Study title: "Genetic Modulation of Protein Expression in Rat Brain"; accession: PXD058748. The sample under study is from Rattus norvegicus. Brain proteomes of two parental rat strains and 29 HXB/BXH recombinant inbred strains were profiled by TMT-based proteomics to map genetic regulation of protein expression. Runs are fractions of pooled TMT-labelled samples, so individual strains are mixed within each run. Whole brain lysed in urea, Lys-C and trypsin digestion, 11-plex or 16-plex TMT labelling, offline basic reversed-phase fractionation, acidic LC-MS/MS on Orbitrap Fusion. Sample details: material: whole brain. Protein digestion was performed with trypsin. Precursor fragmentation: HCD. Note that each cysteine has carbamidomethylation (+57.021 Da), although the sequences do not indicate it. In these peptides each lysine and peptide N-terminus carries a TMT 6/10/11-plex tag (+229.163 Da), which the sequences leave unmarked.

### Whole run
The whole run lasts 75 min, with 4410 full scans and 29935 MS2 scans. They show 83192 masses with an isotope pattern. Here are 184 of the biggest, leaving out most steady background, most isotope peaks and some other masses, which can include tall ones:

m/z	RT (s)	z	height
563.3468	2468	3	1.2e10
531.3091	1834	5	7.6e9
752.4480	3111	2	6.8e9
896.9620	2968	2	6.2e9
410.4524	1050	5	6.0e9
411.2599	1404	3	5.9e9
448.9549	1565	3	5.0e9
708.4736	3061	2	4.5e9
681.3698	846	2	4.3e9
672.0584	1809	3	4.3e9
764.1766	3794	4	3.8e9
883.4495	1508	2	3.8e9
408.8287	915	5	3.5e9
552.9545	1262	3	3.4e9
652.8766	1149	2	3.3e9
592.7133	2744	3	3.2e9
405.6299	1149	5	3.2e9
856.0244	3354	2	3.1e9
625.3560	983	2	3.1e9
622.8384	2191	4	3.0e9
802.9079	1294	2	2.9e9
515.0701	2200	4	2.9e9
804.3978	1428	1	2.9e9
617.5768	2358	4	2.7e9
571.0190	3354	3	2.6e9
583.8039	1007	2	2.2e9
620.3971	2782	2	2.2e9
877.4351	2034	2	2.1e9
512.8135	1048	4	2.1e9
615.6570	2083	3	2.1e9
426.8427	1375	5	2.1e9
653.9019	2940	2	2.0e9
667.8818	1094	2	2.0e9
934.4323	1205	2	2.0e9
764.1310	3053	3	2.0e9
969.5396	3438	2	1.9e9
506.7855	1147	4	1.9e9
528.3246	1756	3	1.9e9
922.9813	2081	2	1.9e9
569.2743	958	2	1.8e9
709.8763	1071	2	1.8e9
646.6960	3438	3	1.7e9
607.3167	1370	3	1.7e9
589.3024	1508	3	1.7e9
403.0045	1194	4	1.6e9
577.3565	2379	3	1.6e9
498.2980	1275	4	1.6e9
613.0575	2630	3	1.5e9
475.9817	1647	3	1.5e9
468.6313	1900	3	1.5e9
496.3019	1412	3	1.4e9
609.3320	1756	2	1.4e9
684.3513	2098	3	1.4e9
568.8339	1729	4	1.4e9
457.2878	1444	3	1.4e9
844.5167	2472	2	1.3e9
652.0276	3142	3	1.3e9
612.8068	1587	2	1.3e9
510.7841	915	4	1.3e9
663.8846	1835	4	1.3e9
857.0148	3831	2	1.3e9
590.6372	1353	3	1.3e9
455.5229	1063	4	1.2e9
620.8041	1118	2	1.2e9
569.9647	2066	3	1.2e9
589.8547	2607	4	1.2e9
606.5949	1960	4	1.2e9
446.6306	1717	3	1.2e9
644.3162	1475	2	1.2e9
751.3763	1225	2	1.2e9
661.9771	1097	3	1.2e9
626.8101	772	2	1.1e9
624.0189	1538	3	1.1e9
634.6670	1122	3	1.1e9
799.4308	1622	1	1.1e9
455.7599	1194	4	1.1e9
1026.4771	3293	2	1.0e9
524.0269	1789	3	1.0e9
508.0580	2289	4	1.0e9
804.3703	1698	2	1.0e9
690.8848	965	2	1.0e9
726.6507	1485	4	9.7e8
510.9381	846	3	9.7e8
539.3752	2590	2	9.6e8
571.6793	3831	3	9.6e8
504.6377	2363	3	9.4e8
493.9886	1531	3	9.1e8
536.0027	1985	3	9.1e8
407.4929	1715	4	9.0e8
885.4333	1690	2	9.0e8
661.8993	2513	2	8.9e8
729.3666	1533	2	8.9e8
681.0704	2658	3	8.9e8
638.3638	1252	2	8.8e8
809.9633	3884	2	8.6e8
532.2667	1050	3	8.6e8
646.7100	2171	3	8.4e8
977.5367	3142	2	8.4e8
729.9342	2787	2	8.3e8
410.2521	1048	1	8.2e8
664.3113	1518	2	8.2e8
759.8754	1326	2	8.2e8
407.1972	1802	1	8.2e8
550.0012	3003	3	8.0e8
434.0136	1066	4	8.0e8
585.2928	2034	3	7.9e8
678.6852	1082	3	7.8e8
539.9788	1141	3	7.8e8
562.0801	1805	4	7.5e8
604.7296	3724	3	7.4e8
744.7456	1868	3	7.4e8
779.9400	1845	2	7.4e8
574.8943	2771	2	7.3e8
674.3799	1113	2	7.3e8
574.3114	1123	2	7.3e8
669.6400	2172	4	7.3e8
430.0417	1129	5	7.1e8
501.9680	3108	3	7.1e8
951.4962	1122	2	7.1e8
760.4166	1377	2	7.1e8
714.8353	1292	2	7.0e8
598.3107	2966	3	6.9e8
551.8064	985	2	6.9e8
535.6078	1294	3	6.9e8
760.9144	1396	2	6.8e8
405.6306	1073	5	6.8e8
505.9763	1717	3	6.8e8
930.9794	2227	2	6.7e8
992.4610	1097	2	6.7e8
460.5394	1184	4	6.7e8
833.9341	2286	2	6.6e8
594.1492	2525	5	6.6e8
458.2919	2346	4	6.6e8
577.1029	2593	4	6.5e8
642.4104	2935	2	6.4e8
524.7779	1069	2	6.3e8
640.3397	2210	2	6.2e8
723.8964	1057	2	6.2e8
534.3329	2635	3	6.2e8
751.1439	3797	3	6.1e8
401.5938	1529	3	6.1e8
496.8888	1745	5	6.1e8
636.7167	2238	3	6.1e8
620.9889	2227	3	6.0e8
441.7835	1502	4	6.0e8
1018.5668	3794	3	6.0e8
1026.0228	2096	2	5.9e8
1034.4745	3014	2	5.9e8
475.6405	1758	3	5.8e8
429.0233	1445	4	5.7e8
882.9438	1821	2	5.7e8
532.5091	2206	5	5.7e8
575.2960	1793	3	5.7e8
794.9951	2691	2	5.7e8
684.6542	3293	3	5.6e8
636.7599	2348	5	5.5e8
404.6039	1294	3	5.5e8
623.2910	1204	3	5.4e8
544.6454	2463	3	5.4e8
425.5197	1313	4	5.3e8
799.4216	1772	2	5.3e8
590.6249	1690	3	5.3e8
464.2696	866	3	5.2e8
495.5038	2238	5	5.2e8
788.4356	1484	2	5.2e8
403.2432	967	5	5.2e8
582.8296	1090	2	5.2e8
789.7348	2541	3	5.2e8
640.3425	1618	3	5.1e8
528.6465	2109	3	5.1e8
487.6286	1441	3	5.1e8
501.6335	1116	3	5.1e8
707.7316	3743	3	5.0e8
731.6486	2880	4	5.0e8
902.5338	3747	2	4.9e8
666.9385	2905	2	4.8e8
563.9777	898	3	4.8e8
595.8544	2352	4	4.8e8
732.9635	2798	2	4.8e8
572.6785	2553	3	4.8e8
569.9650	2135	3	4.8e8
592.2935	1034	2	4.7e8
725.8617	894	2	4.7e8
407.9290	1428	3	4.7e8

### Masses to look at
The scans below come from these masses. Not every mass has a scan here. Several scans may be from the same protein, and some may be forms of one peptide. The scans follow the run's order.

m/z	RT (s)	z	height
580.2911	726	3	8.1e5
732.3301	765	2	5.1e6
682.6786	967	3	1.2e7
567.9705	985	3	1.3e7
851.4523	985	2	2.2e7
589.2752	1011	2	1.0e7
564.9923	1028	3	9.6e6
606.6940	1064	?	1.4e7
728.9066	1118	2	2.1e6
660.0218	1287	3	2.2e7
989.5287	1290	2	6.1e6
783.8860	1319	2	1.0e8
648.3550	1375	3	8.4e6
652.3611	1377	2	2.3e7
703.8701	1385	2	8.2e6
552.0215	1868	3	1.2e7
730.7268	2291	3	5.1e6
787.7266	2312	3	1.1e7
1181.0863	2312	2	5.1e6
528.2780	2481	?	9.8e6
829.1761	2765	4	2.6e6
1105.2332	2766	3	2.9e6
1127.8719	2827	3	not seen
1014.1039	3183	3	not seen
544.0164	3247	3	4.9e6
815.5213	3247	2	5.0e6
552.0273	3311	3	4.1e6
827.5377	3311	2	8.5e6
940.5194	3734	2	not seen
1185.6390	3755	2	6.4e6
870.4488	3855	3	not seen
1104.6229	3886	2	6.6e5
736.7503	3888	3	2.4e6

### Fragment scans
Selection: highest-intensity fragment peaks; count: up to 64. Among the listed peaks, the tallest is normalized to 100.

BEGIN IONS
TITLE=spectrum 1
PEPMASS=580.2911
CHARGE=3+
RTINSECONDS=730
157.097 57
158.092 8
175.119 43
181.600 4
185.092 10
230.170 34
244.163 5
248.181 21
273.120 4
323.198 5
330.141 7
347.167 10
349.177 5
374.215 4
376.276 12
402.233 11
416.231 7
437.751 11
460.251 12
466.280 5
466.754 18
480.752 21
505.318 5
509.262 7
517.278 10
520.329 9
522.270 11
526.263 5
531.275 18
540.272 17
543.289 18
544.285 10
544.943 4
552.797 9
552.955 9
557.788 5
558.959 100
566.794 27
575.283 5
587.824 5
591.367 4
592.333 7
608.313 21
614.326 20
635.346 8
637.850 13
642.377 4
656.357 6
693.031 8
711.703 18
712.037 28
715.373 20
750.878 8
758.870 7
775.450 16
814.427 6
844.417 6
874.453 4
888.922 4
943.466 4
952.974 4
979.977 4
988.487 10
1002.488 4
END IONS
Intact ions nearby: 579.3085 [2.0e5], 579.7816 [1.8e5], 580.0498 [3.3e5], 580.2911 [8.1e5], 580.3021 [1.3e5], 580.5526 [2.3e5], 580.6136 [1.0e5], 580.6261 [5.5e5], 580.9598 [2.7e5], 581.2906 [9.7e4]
Peak identities: 558.96: parent-CH4SO+++, 175.12: y1+, 230.17: cleaved tag, 566.79: b9++, 480.75: b7++, 614.33: y6-CH4SO+, 715.37: y7-CH4SO+, 543.29: y5-CH4SO+, 531.28: b8++, 460.25: y4+, 522.27: b8-H2O++, 347.17: y3+, 158.09: y1-NH3+, 416.23: b6++, 330.14: y3-NH3+, 656.36: b4-NH3+, 844.42: y8-CH4SO+, 814.43: b6-NH3+, 557.79: b9-H2O++, 943.47: b7-NH3+, 273.12: y2-NH3+, 1002.49: y10-CH4SO+
Potential peptides: {"REGTGTETAM[Oxidation]IGDR": "99%"}
From: Peptidyl-prolyl cis-trans isomerase FKBP4 (Fkbp4, Q9QVC8)

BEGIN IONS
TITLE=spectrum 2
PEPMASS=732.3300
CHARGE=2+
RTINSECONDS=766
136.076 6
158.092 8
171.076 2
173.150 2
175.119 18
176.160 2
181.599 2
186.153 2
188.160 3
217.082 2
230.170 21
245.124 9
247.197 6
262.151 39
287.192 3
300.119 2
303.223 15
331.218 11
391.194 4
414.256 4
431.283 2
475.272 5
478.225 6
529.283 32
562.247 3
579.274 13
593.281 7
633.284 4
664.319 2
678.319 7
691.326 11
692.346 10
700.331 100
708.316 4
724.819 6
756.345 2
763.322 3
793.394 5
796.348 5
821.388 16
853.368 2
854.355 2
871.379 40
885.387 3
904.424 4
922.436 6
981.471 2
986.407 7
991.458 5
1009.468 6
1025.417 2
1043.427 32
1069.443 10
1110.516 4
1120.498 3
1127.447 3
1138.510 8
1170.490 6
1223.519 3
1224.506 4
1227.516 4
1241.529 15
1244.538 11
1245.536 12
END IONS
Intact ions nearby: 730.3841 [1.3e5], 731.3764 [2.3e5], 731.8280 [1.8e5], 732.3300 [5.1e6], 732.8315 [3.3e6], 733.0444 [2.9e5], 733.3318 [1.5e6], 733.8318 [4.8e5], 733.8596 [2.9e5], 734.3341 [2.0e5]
Peak identities: 700.33: parent-CH4SO++, 871.38: y7+, 262.15: y2+, 529.28: b3-CH4SO+, 230.17: cleaved tag, 175.12: y1+, 821.39: b5-CH4SO+, 303.22: a1+, 579.27: y5+, 331.22: b1+, 692.35: b4-CH4SO+, 1069.44: y9-CH4SO+, 245.12: y2-NH3+, 1138.51: b8-CH4SO+, 158.09: y1-NH3+, 986.41: y8+, 593.28: b3+, 136.08: immonium Y, 922.44: b6-CH4SO+, 1009.47: b7-CH4SO+, 478.23: y4+, 708.32: y6+, 391.19: y3+, 414.26: b2-CH4SO+, 562.25: y5-NH3+, 885.39: b5+, 853.37: y7-H2O+, 756.35: b4+, 854.36: y7-NH3+
Potential peptides: {"TM[Oxidation]DYETSESR": "99%"}
From: Disheveled-associated activator of morphogenesis 1 (Daam1, A0A8I6GM04)

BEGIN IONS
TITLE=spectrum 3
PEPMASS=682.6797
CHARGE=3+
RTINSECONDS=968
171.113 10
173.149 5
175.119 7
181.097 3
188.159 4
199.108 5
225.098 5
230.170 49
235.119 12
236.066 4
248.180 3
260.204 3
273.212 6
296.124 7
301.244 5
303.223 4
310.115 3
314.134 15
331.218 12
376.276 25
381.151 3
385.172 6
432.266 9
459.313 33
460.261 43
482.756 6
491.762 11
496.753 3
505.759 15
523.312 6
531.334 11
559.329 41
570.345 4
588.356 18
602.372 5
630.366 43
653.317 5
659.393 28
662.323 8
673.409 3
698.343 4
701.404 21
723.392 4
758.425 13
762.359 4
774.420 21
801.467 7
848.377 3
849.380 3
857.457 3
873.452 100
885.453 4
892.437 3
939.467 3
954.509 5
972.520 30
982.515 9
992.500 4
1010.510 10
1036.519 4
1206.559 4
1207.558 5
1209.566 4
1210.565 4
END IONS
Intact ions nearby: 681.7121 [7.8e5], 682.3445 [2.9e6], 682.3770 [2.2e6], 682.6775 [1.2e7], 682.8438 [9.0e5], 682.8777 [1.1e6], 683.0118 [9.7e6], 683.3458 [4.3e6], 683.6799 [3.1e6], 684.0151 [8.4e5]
Peak identities: 873.45: b7+, 230.17: cleaved tag, 630.37: b4+, 460.26: b2+, 559.33: b3+, 459.31: y2-CH4SO+, 972.52: y7-CH4SO+, 659.39: y4-CH4SO+, 376.28: y1+, 701.40: b5+, 774.42: y5-CH4SO+, 588.36: y3-CH4SO+, 314.13: int(PTD), 505.76: b8++, 758.43: b6+, 331.22: b1+, 235.12: int(HP), 531.33: a3+, 171.11: int(VA), 1010.51: b8+, 982.52: a8+, 432.27: a2+, 662.32: b11++, 296.12: int(PTD-H2O), 385.17: int(PTDA), 523.31: y2+, 653.32: b11-H2O++, 199.11: int(PT), 602.37: a4+, 1036.52: y7+, 723.39: y4+, 992.50: b8-H2O+, 303.22: a1+, 762.36: b13++, 310.12: int(GDH), 939.47: y6+, 673.41: a5+, 181.10: int(PT-H2O), 381.15: int(AGDH), 496.75: b8-H2O++
Potential peptides: {"TEVAAGDHPTDAEM[Oxidation]K": "99%"}
From: Peptidyl-prolyl cis-trans isomerase FKBP4 (Fkbp4, Q9QVC8)

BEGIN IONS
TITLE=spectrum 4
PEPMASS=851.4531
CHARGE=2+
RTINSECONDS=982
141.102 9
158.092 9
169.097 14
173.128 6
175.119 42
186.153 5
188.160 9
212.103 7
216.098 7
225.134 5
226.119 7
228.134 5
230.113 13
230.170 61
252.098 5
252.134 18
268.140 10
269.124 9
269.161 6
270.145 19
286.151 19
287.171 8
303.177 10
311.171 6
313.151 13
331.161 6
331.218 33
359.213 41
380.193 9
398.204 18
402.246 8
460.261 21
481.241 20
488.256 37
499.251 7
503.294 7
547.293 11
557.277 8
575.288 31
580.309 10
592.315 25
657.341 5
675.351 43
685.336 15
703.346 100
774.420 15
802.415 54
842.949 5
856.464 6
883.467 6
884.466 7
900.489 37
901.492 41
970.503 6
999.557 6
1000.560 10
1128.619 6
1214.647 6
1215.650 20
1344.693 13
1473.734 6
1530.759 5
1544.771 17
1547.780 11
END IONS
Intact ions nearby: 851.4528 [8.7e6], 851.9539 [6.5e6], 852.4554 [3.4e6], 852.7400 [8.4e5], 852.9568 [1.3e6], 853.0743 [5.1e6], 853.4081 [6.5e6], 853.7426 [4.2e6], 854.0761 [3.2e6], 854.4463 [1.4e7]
Peak identities: 703.35: b4+, 230.17: cleaved tag, 802.42: b5+, 675.35: a4+, 175.12: y1+, 359.21: b1+, 901.49: y8+ M+1, 488.26: b2+, 900.49: y8+, 331.22: a1+, 575.29: b3+, 460.26: a2+, 286.15: y2-NH3+, 270.15: int(PAT), 398.20: int(PATQ), 252.13: int(PAT-H2O), 774.42: a5+, 685.34: b4-H2O+, 169.10: int(PA), 313.15: int(TQT-H2O), 230.11: int(TQ), 547.29: a3+, 303.18: y2+, 141.10: int(PA-CO), 158.09: y1-NH3+, 557.28: b3-H2O+, 402.25: y3+, 499.25: int(PATQT), 216.10: int(SQ), 212.10: int(TQ-H2O), 503.29: y4+, 884.47: y8-NH3+ M+1, 970.50: b7+, 883.47: y8-NH3+, 999.56: y9+, 1214.65: y11+, 331.16: int(TQT), 228.13: int(QV)
Potential peptides: {"EESQVPATQTVQR": "99%"}
From: A-kinase anchor protein 12 (Akap12, Q5QD51)

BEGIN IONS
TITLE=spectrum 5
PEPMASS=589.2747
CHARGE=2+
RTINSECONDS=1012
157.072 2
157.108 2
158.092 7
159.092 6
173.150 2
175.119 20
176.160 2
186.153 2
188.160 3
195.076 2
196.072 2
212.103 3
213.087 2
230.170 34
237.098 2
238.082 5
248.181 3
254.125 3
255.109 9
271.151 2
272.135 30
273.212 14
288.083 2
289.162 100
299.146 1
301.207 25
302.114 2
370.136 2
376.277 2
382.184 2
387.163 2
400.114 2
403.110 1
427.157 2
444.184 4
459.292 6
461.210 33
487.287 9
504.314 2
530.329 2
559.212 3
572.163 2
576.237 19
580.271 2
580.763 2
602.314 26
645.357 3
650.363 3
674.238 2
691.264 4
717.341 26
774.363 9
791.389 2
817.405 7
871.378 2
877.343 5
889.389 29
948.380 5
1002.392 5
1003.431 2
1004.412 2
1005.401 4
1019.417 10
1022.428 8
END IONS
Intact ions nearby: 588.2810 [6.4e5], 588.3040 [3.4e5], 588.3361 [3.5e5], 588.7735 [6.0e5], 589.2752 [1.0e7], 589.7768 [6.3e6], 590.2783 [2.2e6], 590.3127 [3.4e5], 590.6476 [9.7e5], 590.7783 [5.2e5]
Peak identities: 289.16: y2+, 230.17: cleaved tag, 461.21: y4+, 272.14: y2-NH3+, 889.39: b6+, 602.31: b3+, 717.34: b4+, 301.21: b1+, 175.12: y1+, 576.24: y5+, 273.21: a1+, 487.29: b2+, 774.36: b5+, 158.09: y1-NH3+, 159.09: immonium W, 459.29: a2+, 877.34: y7+, 444.18: y4-NH3+, 691.26: y6+, 559.21: y5-NH3+, 271.15: y2-H2O+, 288.08: int(DDG), 580.76: parent-NH3++, 302.11: int(WD), 674.24: y6-NH3+, 580.27: parent-H2O++, 387.16: y3-NH3+, 871.38: b6-H2O+, 1003.43: b7+, 157.11: y1-H2O+, 403.11: int(DDGD)
Potential peptides: {"AWDDGDNR": "99%"}
From: Testis expressed 264 (Tex264, A6I2V0)

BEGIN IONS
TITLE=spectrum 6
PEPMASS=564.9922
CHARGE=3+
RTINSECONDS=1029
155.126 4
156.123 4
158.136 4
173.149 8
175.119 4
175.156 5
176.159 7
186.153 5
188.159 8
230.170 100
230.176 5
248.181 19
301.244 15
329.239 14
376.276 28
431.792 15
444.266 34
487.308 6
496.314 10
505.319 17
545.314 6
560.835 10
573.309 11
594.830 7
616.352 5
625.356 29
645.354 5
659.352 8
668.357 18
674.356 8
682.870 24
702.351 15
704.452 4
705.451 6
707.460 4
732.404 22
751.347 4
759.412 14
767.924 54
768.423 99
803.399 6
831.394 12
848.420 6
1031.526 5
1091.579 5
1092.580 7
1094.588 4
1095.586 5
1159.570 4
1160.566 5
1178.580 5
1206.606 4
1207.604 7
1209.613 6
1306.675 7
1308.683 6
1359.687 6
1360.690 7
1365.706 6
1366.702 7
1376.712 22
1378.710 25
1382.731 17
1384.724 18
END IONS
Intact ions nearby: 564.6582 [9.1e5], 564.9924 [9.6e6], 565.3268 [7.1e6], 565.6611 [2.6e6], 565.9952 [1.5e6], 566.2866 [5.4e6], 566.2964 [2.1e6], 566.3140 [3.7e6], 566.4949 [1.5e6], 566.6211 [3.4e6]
Peak identities: 230.17: cleaved tag, 444.27: b2+, 625.36: y6++, 376.28: y1+, 682.87: y7++, 505.32: y2+, 301.24: a1+, 431.79: y3++, 702.35: b4+, 329.24: b1+, 831.39: b5+, 573.31: b3+, 496.31: y4++, 560.84: y5++, 674.36: y7-NH3++, 659.35: b7++, 594.83: b6++, 803.40: a5+, 487.31: y2-H2O+, 545.31: a3+, 616.35: y6-H2O++
Potential peptides: {"VDEEEKEK": "99%"}
From: A-kinase anchor protein 12 (Akap12, Q5QD51)

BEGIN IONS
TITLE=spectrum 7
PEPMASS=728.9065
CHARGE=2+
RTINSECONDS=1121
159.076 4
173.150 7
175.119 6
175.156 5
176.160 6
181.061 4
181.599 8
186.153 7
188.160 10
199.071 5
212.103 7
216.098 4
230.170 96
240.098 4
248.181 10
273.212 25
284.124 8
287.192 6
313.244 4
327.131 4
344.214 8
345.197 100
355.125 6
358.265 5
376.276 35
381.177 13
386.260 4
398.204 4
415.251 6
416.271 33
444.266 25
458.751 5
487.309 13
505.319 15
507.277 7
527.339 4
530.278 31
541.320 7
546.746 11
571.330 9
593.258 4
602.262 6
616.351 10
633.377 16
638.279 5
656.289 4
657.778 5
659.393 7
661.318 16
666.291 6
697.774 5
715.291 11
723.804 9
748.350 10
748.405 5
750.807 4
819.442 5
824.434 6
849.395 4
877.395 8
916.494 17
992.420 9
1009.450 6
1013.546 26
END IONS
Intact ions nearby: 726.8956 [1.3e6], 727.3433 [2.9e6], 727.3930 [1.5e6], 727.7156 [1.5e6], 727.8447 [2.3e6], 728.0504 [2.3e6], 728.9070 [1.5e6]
Peak identities: 345.20: b1+, 230.17: cleaved tag, 376.28: y1+, 416.27: a2+, 1013.55: y7+, 444.27: b2+, 916.49: y6+, 633.38: y3+, 505.32: y2+, 381.18: int(PPAD), 487.31: y2-H2O+, 616.35: y3-NH3+, 284.12: int(PAD), 507.28: y7++, 541.32: b3+, 824.43: b6+, 819.44: y5+, 458.75: y6++, 748.41: y4+, 638.28: int(PPADQE), 358.27: y1-H2O+
Potential peptides: {"DVPPADQEK": "99%"}
From: Serine/threonine-protein phosphatase 2A 56 kDa regulatory subunit (Ppp2r5c, A0A8I6A0C3)

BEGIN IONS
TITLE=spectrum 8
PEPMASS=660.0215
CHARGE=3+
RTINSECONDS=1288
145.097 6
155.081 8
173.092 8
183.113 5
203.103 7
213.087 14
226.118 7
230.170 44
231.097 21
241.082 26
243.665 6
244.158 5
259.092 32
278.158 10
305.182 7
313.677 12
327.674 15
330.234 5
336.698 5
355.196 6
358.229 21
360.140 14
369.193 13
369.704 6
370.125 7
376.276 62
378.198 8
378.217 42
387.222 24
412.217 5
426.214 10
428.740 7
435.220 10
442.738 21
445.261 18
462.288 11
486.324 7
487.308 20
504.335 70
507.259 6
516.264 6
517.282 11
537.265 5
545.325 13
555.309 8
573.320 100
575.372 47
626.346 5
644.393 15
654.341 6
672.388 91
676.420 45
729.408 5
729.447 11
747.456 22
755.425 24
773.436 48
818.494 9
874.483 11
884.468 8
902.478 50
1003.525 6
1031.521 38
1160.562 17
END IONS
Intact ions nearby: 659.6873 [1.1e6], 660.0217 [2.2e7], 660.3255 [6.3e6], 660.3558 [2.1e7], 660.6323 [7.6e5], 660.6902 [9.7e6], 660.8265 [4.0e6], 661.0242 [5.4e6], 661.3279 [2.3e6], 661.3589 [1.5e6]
Peak identities: 573.32: b3+, 672.39: b4+, 504.34: y2+, 376.28: y1+, 902.48: b6+, 773.44: b5+, 575.37: y3+, 676.42: y4+, 230.17: cleaved tag, 1031.52: b7+, 259.09: int(EE), 241.08: int(EE-H2O), 755.43: b5-H2O+, 747.46: y5+, 358.23: b1+, 231.10: int(TE), 487.31: y2-NH3+, 445.26: b2+, 1160.56: b8+, 644.39: a4+, 213.09: int(TE-H2O), 360.14: int(TEE), 545.33: a3+, 874.48: a6+, 729.45: y5-H2O+, 818.49: y6+, 555.31: b3-H2O+, 173.09: int(AT), 884.47: b6-H2O+, 155.08: int(AT-H2O), 203.10: int(TE-CO), 486.32: y2-H2O+, 1003.53: a7+, 654.34: parent-NH3+++, 145.10: int(AT-CO), 330.23: a1+, 244.16: y2-NH3++
Potential peptides: {"QSQVTEEEAATAQK": "99%"}
From: A-kinase anchor protein 12 (Akap12, Q5QD51)

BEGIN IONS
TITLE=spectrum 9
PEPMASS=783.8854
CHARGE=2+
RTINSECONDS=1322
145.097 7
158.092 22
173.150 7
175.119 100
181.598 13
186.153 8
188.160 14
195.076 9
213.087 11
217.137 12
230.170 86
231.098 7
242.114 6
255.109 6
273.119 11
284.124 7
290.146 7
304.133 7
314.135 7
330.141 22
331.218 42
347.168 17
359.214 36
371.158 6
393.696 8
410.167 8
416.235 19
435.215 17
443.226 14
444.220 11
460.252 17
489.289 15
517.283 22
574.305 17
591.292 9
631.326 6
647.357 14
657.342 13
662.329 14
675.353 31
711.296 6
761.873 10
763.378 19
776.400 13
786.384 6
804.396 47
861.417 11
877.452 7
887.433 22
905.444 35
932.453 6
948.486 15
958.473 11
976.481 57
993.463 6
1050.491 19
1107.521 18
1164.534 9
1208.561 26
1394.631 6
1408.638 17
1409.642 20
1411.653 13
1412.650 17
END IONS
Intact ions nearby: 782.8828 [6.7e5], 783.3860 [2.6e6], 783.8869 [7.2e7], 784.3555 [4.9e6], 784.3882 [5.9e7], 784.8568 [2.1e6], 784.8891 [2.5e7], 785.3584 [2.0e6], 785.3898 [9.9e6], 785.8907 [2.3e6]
Against scan 1, this peptide measures about 172.10 Da lighter. The peaks in common include scan 1's y1+, y3+ and y4+.
Peak identities: 175.12: y1+, 230.17: cleaved tag, 976.48: b8+, 804.40: b6+, 331.22: a1+, 359.21: b1+, 905.44: b7+, 675.35: b5+, 1208.56: y12+, 158.09: y1-NH3+, 330.14: y3-NH3+, 517.28: b3+, 887.43: b7-H2O+, 416.24: b2+, 1050.49: y10+, 763.38: y7+, 1107.52: b9+, 574.31: b4+, 347.17: y3+, 460.25: y4+, 489.29: a3+, 948.49: a8+, 443.23: y4-NH3+, 647.36: a5+, 662.33: y6+, 657.34: b5-H2O+, 776.40: a6+, 958.47: b8-H2O+, 213.09: int(TE-H2O), 273.12: y2-NH3+, 591.29: y5+, 877.45: a7+, 231.10: int(TE), 304.13: int(TAM), 290.15: y2+, 993.46: y9+, 786.38: b6-H2O+
Potential peptides: {"EGTGTETAMIGDR": "99%"}
From: Peptidyl-prolyl cis-trans isomerase FKBP4 (Fkbp4, Q9QVC8)

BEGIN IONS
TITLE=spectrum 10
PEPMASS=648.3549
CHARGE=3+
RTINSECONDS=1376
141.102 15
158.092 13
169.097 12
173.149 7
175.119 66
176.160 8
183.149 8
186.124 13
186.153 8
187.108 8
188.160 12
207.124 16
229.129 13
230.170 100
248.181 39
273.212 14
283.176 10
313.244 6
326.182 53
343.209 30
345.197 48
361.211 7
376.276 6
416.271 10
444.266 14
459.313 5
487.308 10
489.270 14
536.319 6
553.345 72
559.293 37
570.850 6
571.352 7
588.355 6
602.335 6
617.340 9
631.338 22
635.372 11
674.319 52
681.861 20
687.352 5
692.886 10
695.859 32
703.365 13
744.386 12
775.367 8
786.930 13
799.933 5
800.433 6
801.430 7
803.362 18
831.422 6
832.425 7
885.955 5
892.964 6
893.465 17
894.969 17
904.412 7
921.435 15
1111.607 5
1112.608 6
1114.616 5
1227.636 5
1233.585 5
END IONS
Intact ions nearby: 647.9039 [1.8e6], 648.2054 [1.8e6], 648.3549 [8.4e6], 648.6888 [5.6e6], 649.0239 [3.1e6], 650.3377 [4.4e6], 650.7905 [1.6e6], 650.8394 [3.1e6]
Peak identities: 230.17: cleaved tag, 553.35: y5+, 175.12: y1+, 326.18: y3-NH3+, 674.32: b4+, 345.20: b1+, 559.29: b3+, 695.86: b8++, 343.21: y3+, 631.34: b7++, 803.36: b5+, 141.10: int(PA-CO), 444.27: b2+, 229.13: y2-NH3+, 158.09: y1-NH3+, 169.10: int(PA), 744.39: b9++, 635.37: y9++, 416.27: a2+, 487.31: int(KE), 692.89: y10++, 775.37: a5+, 904.41: b6+, 571.35: y8++ M+1, 588.36: int(ETK), 570.85: y8++, 536.32: y5-NH3+, 800.43: y12++ M+1, 687.35: b8-NH3++, 459.31: int(TK), 799.93: y12++
Potential peptides: {"DVDDETKEPLPAR": "99%"}
From: Sushi domain containing 5 (Predicted) (Susd5, A6I3N1)

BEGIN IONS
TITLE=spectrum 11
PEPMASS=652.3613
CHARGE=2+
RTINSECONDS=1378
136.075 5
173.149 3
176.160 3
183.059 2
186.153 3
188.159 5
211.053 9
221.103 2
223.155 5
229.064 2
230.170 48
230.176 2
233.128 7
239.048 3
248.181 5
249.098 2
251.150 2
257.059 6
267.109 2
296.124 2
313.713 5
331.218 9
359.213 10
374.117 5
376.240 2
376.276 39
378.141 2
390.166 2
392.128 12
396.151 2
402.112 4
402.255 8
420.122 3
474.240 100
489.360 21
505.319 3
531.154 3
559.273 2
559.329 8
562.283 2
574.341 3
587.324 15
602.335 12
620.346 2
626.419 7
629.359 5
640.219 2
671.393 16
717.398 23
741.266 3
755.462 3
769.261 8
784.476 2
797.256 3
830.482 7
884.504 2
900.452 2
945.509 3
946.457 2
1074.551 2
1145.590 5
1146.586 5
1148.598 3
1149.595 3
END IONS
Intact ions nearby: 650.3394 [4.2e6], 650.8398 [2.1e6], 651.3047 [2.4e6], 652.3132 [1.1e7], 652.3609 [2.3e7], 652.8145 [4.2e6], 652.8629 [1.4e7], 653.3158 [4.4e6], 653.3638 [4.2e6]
Peak identities: none made
Potential peptides: unidentified

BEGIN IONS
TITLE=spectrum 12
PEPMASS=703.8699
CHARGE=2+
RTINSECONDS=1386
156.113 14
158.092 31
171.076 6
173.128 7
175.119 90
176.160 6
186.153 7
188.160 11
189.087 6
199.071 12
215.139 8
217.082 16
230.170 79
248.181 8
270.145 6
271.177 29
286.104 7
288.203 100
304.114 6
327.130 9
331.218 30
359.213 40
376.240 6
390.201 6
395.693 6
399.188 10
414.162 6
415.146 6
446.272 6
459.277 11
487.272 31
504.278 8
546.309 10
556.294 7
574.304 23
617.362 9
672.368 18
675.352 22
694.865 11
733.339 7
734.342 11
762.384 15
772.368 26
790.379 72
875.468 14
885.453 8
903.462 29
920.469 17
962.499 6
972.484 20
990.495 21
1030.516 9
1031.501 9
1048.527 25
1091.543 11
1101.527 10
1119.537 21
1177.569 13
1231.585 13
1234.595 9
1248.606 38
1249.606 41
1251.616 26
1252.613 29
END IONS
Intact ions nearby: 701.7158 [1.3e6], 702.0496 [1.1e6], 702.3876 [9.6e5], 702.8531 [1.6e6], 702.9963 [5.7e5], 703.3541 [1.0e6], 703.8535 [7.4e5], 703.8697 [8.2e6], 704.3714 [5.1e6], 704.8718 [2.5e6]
Peak identities: 288.20: y2+, 175.12: y1+, 230.17: cleaved tag, 790.38: b5+, 359.21: b1+, 158.09: y1-NH3+, 487.27: b2+, 331.22: a1+, 271.18: y2-NH3+, 903.46: b6+, 772.37: b5-H2O+, 1048.53: y9+, 574.30: b3+, 1119.54: b8+, 990.50: b7+, 972.48: b7-H2O+, 920.47: y8+, 217.08: int(SE), 762.38: a5+, 875.47: a6+, 199.07: int(SE-H2O), 459.28: a2+, 694.87: parent-H2O++, 1091.54: a8+, 1101.53: b8-H2O+, 546.31: a3+, 1030.52: y9-H2O+, 1031.50: y9-NH3+, 617.36: y5+, 885.45: b6-H2O+, 504.28: y4+, 286.10: int(SES-H2O), 556.29: b3-H2O+, 189.09: int(SE-CO), 304.11: int(SES), 962.50: a7+
Potential peptides: {"EQSESLSELR": "99%"}
From: MTCL family member 3 (Mtcl3, A0ABK0L8H3)

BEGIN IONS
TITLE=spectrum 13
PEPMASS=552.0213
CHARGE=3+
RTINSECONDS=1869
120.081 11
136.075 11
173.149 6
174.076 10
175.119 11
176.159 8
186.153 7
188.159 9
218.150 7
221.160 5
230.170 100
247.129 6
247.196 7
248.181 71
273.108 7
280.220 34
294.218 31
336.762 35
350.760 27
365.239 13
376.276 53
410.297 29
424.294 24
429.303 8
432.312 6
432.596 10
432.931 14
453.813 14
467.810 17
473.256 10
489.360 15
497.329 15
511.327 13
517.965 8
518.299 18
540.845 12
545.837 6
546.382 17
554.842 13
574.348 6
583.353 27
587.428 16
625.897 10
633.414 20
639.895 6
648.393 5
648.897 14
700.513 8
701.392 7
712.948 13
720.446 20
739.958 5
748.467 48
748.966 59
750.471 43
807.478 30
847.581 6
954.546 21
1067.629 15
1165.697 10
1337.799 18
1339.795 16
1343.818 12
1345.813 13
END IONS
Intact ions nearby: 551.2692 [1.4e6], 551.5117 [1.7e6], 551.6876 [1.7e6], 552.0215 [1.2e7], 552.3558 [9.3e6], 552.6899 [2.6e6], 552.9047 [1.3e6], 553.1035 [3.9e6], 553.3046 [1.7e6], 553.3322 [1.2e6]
Peak identities: 230.17: cleaved tag, 376.28: y1+, 294.22: b1++, 807.48: y6+, 583.35: b7++, 350.76: b2++, 424.29: b3++, 954.55: y7+, 720.45: y5+, 633.41: y4+, 467.81: b4++, 546.38: y3+, 587.43: b1+, 489.36: y2+, 1067.63: y8+, 554.84: b6++, 511.33: b5++, 120.08: immonium F, 1165.70: b7+, 700.51: b2+, 545.84: b6-H2O++, 639.90: b8++, 574.35: b7-H2O++, 847.58: b3+
Potential peptides: {"KLFSSSGLK": "99%"}
From: A-kinase anchor protein 12 (Akap12, Q5QD51)

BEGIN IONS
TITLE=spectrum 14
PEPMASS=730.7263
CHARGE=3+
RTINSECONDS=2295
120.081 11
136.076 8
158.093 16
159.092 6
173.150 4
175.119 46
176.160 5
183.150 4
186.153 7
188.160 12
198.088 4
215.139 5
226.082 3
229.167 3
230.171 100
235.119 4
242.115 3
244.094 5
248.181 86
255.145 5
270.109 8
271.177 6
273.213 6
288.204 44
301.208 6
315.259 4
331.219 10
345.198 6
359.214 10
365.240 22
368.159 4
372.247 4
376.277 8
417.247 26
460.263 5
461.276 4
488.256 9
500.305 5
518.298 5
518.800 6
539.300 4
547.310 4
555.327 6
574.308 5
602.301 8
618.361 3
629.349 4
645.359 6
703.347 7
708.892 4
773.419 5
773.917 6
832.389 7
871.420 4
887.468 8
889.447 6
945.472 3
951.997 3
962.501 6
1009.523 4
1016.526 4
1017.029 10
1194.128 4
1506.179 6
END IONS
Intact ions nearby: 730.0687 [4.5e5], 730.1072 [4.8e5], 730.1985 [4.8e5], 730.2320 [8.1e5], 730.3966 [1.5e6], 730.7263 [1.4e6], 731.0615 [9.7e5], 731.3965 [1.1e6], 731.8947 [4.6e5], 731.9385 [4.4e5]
Peak identities: 230.17: cleaved tag, 175.12: y1+, 288.20: y2+, 417.25: y3+, 158.09: y1-NH3+, 359.21: b1+, 331.22: a1+, 488.26: b2+, 602.30: b3+, 887.47: b11++, 832.39: b5+, 645.36: y5+, 773.92: b9++ M+1, 271.18: y2-NH3+, 773.42: b9++, 574.31: a3+, 460.26: a2+, 871.42: y7-NH3+, 708.89: b8++, 945.47: b6+, 952.00: b12++
Potential peptides: {"EENETLKNEIDELR": "98%"}
From: MTCL family member 3 (Mtcl3, A0ABK0L8H3)

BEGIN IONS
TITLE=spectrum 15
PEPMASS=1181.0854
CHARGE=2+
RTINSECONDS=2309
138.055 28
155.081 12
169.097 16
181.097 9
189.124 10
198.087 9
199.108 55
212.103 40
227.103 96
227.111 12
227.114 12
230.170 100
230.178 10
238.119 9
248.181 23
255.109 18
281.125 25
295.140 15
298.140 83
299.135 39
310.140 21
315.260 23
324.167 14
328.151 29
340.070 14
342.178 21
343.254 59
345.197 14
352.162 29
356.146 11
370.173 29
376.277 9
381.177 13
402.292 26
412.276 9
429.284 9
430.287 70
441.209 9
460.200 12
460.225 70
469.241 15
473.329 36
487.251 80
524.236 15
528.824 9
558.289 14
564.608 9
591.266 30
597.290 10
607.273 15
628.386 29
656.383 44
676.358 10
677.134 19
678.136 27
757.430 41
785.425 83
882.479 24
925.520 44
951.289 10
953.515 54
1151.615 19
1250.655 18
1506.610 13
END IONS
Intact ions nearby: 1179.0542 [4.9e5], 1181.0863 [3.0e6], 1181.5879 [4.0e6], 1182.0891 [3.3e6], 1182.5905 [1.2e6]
Peak identities: 230.17: cleaved tag, 785.43: b5+, 298.14: int(EPA), 487.25: y6+, 430.29: b2+, 343.25: b1+, 953.52: b7+, 656.38: b4+, 925.52: a7+, 757.43: a5+, 212.10: int(PGG), 299.14: int(PGGS), 628.39: a4+, 328.15: int(PET), 370.17: int(PGGSA), 402.29: a2+, 882.48: b6+, 315.26: a1+, 310.14: int(PET-H2O), 1250.66: b10+, 469.24: y6-H2O+, 524.24: int(PEEPA), 558.29: y7+, 356.15: int(PEE), 189.12: y2+, 412.28: b2-H2O+
Potential peptides: {"LSPEEPAPEAPETPEAPGGSAV": "90%"}
From: TSC22 domain family protein 3 (Tsc22d3, Q9EQZ1)

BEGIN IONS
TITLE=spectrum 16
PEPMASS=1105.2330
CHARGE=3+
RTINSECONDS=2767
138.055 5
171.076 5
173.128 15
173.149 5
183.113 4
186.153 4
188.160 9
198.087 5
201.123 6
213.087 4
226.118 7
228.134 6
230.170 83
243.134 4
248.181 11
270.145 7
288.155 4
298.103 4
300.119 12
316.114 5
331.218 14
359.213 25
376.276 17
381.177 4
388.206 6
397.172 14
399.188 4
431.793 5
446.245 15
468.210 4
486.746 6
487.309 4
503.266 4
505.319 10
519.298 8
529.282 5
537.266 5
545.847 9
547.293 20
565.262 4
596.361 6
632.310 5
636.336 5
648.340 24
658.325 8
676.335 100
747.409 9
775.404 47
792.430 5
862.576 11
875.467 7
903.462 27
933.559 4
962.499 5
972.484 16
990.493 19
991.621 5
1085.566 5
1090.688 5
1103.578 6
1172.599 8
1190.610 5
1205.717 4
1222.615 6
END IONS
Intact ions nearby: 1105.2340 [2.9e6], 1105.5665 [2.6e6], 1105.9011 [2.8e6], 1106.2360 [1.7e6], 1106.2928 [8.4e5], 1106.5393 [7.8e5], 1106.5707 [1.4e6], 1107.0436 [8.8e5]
Peak identities: 676.34: b4+, 230.17: cleaved tag, 775.40: b5+, 903.46: b6+, 359.21: b1+, 648.34: a4+, 547.29: b3+, 990.49: b7+, 376.28: y1+, 972.48: b7-H2O+, 446.25: b2+, 173.13: int(SL-CO), 331.22: a1+, 862.58: y3+, 505.32: y2+, 747.41: a5+, 545.85: y5++, 519.30: a3+, 658.33: b4-H2O+, 1172.60: b9-H2O+, 875.47: a6+, 270.15: int(SLS-H2O), 201.12: int(SL), 228.13: int(VQ), 1103.58: b8+, 1085.57: b8-H2O+, 529.28: b3-H2O+, 962.50: a7+, 1090.69: y5+, 991.62: y4+, 1190.61: b9+, 431.79: y3++, 316.11: int(EEG), 243.13: int(LE), 1205.72: y6+, 487.31: y2-H2O+, 288.16: int(SLS), 298.10: int(EEG-H2O), 183.11: int(SL-H2O)
Potential peptides: {"ESTEVQSLSLEEGEMETDVEKEK": "99%"}
From: A-kinase anchor protein 12 (Akap12, Q5QD51)

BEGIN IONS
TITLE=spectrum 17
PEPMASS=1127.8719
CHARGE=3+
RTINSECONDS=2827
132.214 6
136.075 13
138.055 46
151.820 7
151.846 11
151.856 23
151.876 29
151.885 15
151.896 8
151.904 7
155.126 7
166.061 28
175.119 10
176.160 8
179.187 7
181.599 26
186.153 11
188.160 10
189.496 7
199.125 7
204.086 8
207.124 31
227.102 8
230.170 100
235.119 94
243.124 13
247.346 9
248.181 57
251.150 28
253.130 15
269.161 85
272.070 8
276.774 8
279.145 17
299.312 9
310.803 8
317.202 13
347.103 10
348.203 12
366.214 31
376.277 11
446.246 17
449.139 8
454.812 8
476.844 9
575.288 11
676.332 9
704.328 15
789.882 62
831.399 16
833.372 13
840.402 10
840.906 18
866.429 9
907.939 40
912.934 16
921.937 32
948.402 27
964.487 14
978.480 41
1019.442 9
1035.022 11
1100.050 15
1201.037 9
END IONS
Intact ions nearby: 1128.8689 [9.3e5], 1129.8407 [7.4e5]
Peak identities: 230.17: cleaved tag, 269.16: y2+, 789.88: b10++, 978.48: b13++, 921.94: b12++, 366.21: y3+, 251.15: y2-H2O+, 948.40: b6+, 840.91: b11++ M+1, 446.25: b2+, 831.40: b11-H2O++, 912.93: b12-H2O++, 704.33: b4+, 833.37: b5+, 317.20: b1+, 136.08: immonium Y, 348.20: y3-H2O+, 1035.02: b14++, 575.29: b3+, 840.40: b11++, 347.10: int(CEG), 676.33: a4+, 1019.44: b7+
Potential peptides: {"SEEEEDASKDTYIIECEGVGMANPHL": "99%"}
From: RNA 3'-terminal phosphate cyclase (Rtca, A0A8I6AF49)

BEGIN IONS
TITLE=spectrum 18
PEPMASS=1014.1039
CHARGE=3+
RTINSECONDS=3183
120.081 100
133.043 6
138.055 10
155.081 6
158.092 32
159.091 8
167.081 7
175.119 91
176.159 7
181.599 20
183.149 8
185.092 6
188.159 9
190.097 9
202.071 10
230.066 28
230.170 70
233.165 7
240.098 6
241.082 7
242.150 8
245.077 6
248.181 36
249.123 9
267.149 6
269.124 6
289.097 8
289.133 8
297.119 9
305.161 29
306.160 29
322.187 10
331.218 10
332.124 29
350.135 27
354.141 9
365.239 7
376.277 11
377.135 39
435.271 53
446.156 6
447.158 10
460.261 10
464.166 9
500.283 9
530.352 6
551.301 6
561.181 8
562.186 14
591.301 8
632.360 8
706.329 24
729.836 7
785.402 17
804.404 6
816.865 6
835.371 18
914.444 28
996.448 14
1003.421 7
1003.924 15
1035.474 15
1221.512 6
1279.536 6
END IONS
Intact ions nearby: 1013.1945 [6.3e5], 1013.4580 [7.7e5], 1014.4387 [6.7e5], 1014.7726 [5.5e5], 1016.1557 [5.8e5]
Peak identities: 120.08: immonium F, 175.12: y1+, 230.17: cleaved tag, 158.09: y1-NH3+, 306.16: y2+, 706.33: b4+, 835.37: b5+, 1035.47: y8+, 1003.92: b14++ M+1, 331.22: b1+, 460.26: b2+, 289.13: y2-NH3+, 591.30: b3+, 1003.42: b14++, 1279.54: y10+, 816.87: b11++, 133.04: immonium C(cam), 804.40: y6+
Potential peptides: {"TEMDEMRDTFFEEDACQLQEMR": "99%"}
From: MTCL family member 3 (Mtcl3, A0ABK0L8H3)

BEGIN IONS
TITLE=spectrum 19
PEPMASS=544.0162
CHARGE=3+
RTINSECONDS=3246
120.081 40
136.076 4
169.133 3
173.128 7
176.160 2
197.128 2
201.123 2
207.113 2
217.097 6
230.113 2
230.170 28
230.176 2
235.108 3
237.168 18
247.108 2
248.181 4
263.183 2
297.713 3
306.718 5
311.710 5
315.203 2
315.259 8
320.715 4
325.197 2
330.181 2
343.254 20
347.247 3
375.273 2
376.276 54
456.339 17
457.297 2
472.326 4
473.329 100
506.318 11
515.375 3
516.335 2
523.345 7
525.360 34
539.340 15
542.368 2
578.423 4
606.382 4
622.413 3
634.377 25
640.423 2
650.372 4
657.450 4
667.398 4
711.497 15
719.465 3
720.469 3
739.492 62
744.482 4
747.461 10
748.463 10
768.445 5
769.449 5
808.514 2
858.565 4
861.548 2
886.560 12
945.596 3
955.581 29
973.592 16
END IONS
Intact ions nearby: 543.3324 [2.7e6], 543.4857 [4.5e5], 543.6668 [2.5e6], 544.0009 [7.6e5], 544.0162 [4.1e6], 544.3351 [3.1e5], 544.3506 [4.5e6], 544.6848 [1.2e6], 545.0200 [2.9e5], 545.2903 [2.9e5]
Peak identities: 473.33: y2+, 739.49: b5+, 376.28: y1+, 120.08: immonium F, 525.36: b3-H2O+, 955.58: b7-H2O+, 230.17: cleaved tag, 343.25: b1+, 237.17: y2++, 456.34: b2+, 973.59: b7+, 711.50: a5+, 886.56: b6+, 315.26: a1+, 173.13: int(LS-CO), 217.10: int(FS-H2O), 320.72: y4-NH3++, 744.48: y5+, 858.57: a6+, 657.45: y4+, 169.13: int(PV-CO), 515.38: a3+, 235.11: int(FS), 945.60: a7+, 622.41: b4-H2O+, 640.42: b4+, 201.12: int(LS), 207.11: int(FS-CO), 197.13: int(PV)
Potential peptides: {"LLSPVFSIAPK": "99%"}
From: MAM domain-containing glycosylphosphatidylinositol anchor protein 2 (Mdga2, P60756)
Probably mixed in: LYQLLTQYK/3 at m/z 543.33, with 506.32: b2+, 539.34: y2+, 634.38: b3+, 667.40: y3+, 747.46: b4+, 768.45: y4+

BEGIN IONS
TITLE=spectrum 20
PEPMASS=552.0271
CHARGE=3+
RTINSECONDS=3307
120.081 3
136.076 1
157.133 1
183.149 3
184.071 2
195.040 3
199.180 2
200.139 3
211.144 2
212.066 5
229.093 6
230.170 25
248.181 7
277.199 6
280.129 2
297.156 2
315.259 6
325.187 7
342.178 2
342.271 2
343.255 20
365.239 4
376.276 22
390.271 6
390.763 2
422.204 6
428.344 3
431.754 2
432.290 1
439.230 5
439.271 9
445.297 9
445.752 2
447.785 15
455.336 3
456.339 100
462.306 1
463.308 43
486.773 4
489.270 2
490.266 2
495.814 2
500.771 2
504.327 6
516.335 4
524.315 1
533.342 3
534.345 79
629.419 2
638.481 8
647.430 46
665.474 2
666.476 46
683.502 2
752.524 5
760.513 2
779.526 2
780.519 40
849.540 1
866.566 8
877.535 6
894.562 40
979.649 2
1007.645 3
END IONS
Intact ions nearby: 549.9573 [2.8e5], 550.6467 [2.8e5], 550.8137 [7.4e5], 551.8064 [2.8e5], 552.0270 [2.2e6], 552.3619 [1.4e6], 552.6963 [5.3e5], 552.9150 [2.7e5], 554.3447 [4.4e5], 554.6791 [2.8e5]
Peak identities: 456.34: b2+, 534.35: y3+, 647.43: y4+, 666.48: b4+, 463.31: y2+, 780.52: b5+, 894.56: b6+, 230.17: cleaved tag, 376.28: y1+, 343.26: b1+, 445.30: y2-H2O+, 638.48: a4+, 866.57: a6+, 325.19: int(PLN), 229.09: int(NN), 315.26: a1+, 877.54: b6-NH3+, 439.23: int(PLNN), 752.52: a5+, 516.34: y3-H2O+, 1007.65: b7+, 428.34: a2+, 183.15: int(LP-CO), 760.51: y5+, 629.42: y4-H2O+, 979.65: a7+, 342.18: int(LNN), 211.14: int(LP)
Potential peptides: {"ILPLNNLLASK": "99%"}
From: Gamma-aminobutyric acid receptor subunit alpha-3 (Gabra3, P20236)

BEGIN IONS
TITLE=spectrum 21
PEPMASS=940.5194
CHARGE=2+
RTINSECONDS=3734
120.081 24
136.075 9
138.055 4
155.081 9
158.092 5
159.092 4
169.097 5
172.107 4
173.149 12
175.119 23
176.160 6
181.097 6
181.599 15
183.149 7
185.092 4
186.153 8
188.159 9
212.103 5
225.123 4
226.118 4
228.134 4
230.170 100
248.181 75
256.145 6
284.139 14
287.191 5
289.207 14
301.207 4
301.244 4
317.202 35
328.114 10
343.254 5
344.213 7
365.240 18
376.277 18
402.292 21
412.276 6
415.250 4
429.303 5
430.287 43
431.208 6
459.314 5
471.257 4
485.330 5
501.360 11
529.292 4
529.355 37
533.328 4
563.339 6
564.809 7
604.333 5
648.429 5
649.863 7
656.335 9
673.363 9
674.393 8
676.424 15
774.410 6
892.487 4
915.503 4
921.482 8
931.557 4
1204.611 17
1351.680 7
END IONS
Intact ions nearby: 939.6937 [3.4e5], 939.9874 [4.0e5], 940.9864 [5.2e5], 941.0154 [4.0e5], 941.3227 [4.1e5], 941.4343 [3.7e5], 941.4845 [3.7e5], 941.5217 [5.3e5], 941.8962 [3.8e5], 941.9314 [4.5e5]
Peak identities: 230.17: cleaved tag, 430.29: b2+, 529.36: b3+, 317.20: b1+, 120.08: immonium F, 175.12: y1+, 402.29: a2+, 1204.61: y11+, 676.42: b4+, 289.21: a1+, 501.36: a3+, 673.36: y7+, 656.34: y7-NH3+, 921.48: y9+, 1351.68: y12+, 412.28: b2-H2O+, 431.21: int(FPW), 774.41: y8+, 158.09: y1-NH3+, 648.43: a4+, 159.09: immonium W
Potential peptides: {"SLVFPWFTPGSSGLR": "99%"}
From: Twinkle mtDNA helicase (Twnk, A0ABK0LFN5)

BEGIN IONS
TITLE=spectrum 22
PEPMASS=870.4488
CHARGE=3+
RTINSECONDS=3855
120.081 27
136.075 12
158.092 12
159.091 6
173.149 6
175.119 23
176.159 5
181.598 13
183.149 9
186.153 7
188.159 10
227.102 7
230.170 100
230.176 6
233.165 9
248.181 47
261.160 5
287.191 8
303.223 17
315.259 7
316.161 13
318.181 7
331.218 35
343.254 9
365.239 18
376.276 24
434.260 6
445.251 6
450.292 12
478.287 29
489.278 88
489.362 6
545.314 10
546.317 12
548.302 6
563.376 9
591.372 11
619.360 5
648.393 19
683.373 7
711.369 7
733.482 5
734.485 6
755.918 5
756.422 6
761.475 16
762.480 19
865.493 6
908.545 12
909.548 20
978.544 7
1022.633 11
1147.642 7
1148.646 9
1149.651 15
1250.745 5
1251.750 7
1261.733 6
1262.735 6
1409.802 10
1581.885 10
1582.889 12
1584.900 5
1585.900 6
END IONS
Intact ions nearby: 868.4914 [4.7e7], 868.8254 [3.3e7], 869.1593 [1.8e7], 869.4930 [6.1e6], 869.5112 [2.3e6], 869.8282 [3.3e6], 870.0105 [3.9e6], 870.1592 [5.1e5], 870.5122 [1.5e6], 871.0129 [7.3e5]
Peak identities: 230.17: cleaved tag, 120.08: immonium F, 175.12: y1+, 136.08: immonium Y, 158.09: y1-NH3+, 287.19: b1+, 711.37: b4+, 683.37: a4+, 159.09: immonium W, 434.26: b2+, 548.30: b3+, 865.49: y7+
Potential peptides: {"GFNYHQGPEWLWPIGYFLR": "55%", "anything else": "45%"}
From: Glycogen debranching enzyme (Agl, A6HVA9), if the peptide is right

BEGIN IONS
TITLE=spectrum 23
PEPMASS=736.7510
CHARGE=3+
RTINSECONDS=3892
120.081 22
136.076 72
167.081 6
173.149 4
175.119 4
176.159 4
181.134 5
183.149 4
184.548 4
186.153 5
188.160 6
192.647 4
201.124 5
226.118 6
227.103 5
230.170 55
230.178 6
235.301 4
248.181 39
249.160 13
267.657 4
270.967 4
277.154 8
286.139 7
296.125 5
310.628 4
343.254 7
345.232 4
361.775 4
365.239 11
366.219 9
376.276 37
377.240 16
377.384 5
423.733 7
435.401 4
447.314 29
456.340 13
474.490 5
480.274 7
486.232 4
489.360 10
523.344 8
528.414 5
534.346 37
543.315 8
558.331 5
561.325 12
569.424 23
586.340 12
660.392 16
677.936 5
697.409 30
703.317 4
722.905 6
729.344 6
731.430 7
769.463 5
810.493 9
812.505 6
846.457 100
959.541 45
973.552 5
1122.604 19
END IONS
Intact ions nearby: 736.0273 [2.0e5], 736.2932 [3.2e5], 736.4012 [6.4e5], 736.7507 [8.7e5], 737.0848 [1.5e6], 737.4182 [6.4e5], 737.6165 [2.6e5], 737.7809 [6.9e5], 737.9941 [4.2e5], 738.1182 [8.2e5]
Peak identities: 846.46: b6+, 136.08: immonium Y, 230.17: cleaved tag, 959.54: b7+, 376.28: y1+, 534.35: y3+, 697.41: y4+, 447.31: y2+, 120.08: immonium F, 1122.60: b8+, 377.24: b1+, 660.39: b4+, 249.16: int(LY-CO), 561.33: b3+, 810.49: y5+, 543.32: b3-H2O+, 277.15: int(LY), 286.14: int(VAD), 731.43: b5+, 973.55: y6+
Potential peptides: {"FPSVADLYLYLYSAK": "99%"}
From: Glycine--tRNA ligase (Gars1, Q5I0G4)

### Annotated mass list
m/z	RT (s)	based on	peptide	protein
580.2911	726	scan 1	REGTGTETAM[Oxidation]IGDR	Fkbp4
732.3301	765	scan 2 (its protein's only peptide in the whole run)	TM[Oxidation]DYETSESR	Daam1 (rests on one peptide)
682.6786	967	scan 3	TEVAAGDHPTDAEM[Oxidation]K	Fkbp4
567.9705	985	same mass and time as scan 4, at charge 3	EESQVPATQTVQR	Akap12
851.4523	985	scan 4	EESQVPATQTVQR	Akap12
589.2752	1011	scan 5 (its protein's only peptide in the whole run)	AWDDGDNR	Tex264 (rests on one peptide)
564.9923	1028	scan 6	VDEEEKEK	Akap12
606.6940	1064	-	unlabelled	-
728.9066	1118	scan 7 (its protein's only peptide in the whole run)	DVPPADQEK	Ppp2r5c (rests on one peptide)
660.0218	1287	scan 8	QSQVTEEEAATAQK	Akap12
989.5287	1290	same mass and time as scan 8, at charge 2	QSQVTEEEAATAQK	Akap12
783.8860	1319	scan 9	EGTGTETAMIGDR	Fkbp4
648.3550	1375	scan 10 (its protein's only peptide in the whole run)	DVDDETKEPLPAR	Susd5 (rests on one peptide)
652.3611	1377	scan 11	unlabelled	-
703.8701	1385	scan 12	EQSESLSELR	Mtcl3
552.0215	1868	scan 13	KLFSSSGLK	Akap12
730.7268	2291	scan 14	EENETLKNEIDELR	Mtcl3
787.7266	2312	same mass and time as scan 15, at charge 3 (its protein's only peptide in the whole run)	LSPEEPAPEAPETPEAPGGSAV	Tsc22d3 (rests on one peptide)
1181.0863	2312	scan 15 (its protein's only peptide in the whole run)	LSPEEPAPEAPETPEAPGGSAV	Tsc22d3 (rests on one peptide)
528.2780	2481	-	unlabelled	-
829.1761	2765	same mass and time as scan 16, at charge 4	ESTEVQSLSLEEGEMETDVEKEK	Akap12
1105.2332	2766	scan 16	ESTEVQSLSLEEGEMETDVEKEK	Akap12
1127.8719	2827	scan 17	SEEEEDASKDTYIIECEGVGMANPHL	Rtca
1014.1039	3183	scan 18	TEMDEMRDTFFEEDACQLQEMR	Mtcl3
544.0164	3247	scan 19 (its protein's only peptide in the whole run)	LLSPVFSIAPK	Mdga2 (rests on one peptide)
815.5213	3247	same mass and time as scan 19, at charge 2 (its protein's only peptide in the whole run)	LLSPVFSIAPK	Mdga2 (rests on one peptide)
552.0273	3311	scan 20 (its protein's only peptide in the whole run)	ILPLNNLLASK	Gabra3 (rests on one peptide)
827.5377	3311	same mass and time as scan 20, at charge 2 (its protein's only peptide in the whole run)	ILPLNNLLASK	Gabra3 (rests on one peptide)
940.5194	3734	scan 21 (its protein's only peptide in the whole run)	SLVFPWFTPGSSGLR	Twnk (rests on one peptide)
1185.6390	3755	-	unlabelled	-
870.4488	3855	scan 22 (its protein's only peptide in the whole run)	GFNYHQGPEWLWPIGYFLR (uncertain)	Agl, if the peptide is right (rests on one peptide)
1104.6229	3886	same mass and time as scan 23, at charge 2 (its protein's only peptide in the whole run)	FPSVADLYLYLYSAK	Gars1 (rests on one peptide)
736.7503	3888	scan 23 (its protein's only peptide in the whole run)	FPSVADLYLYLYSAK	Gars1 (rests on one peptide)

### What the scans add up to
- Scans 1, 3 and 9: 3 peptides of Peptidyl-prolyl cis-trans isomerase FKBP4 (Fkbp4, Q9QVC8). These scans cover residues 39-52 and 427-441 of its 458 residues.
- Scans 4, 6, 8, 13 and 16: 5 peptides of A-kinase anchor protein 12 (Akap12, Q5QD51). These scans cover residues 323-330, 504-512, 1031-1043, 1173-1186 and 1281-1303 of its 1687 residues.
- Scans 12, 14 and 18: 3 peptides of MTCL family member 3 (Mtcl3, A0ABK0L8H3). These scans cover residues 358-393 and 634-643 of its 974 residues.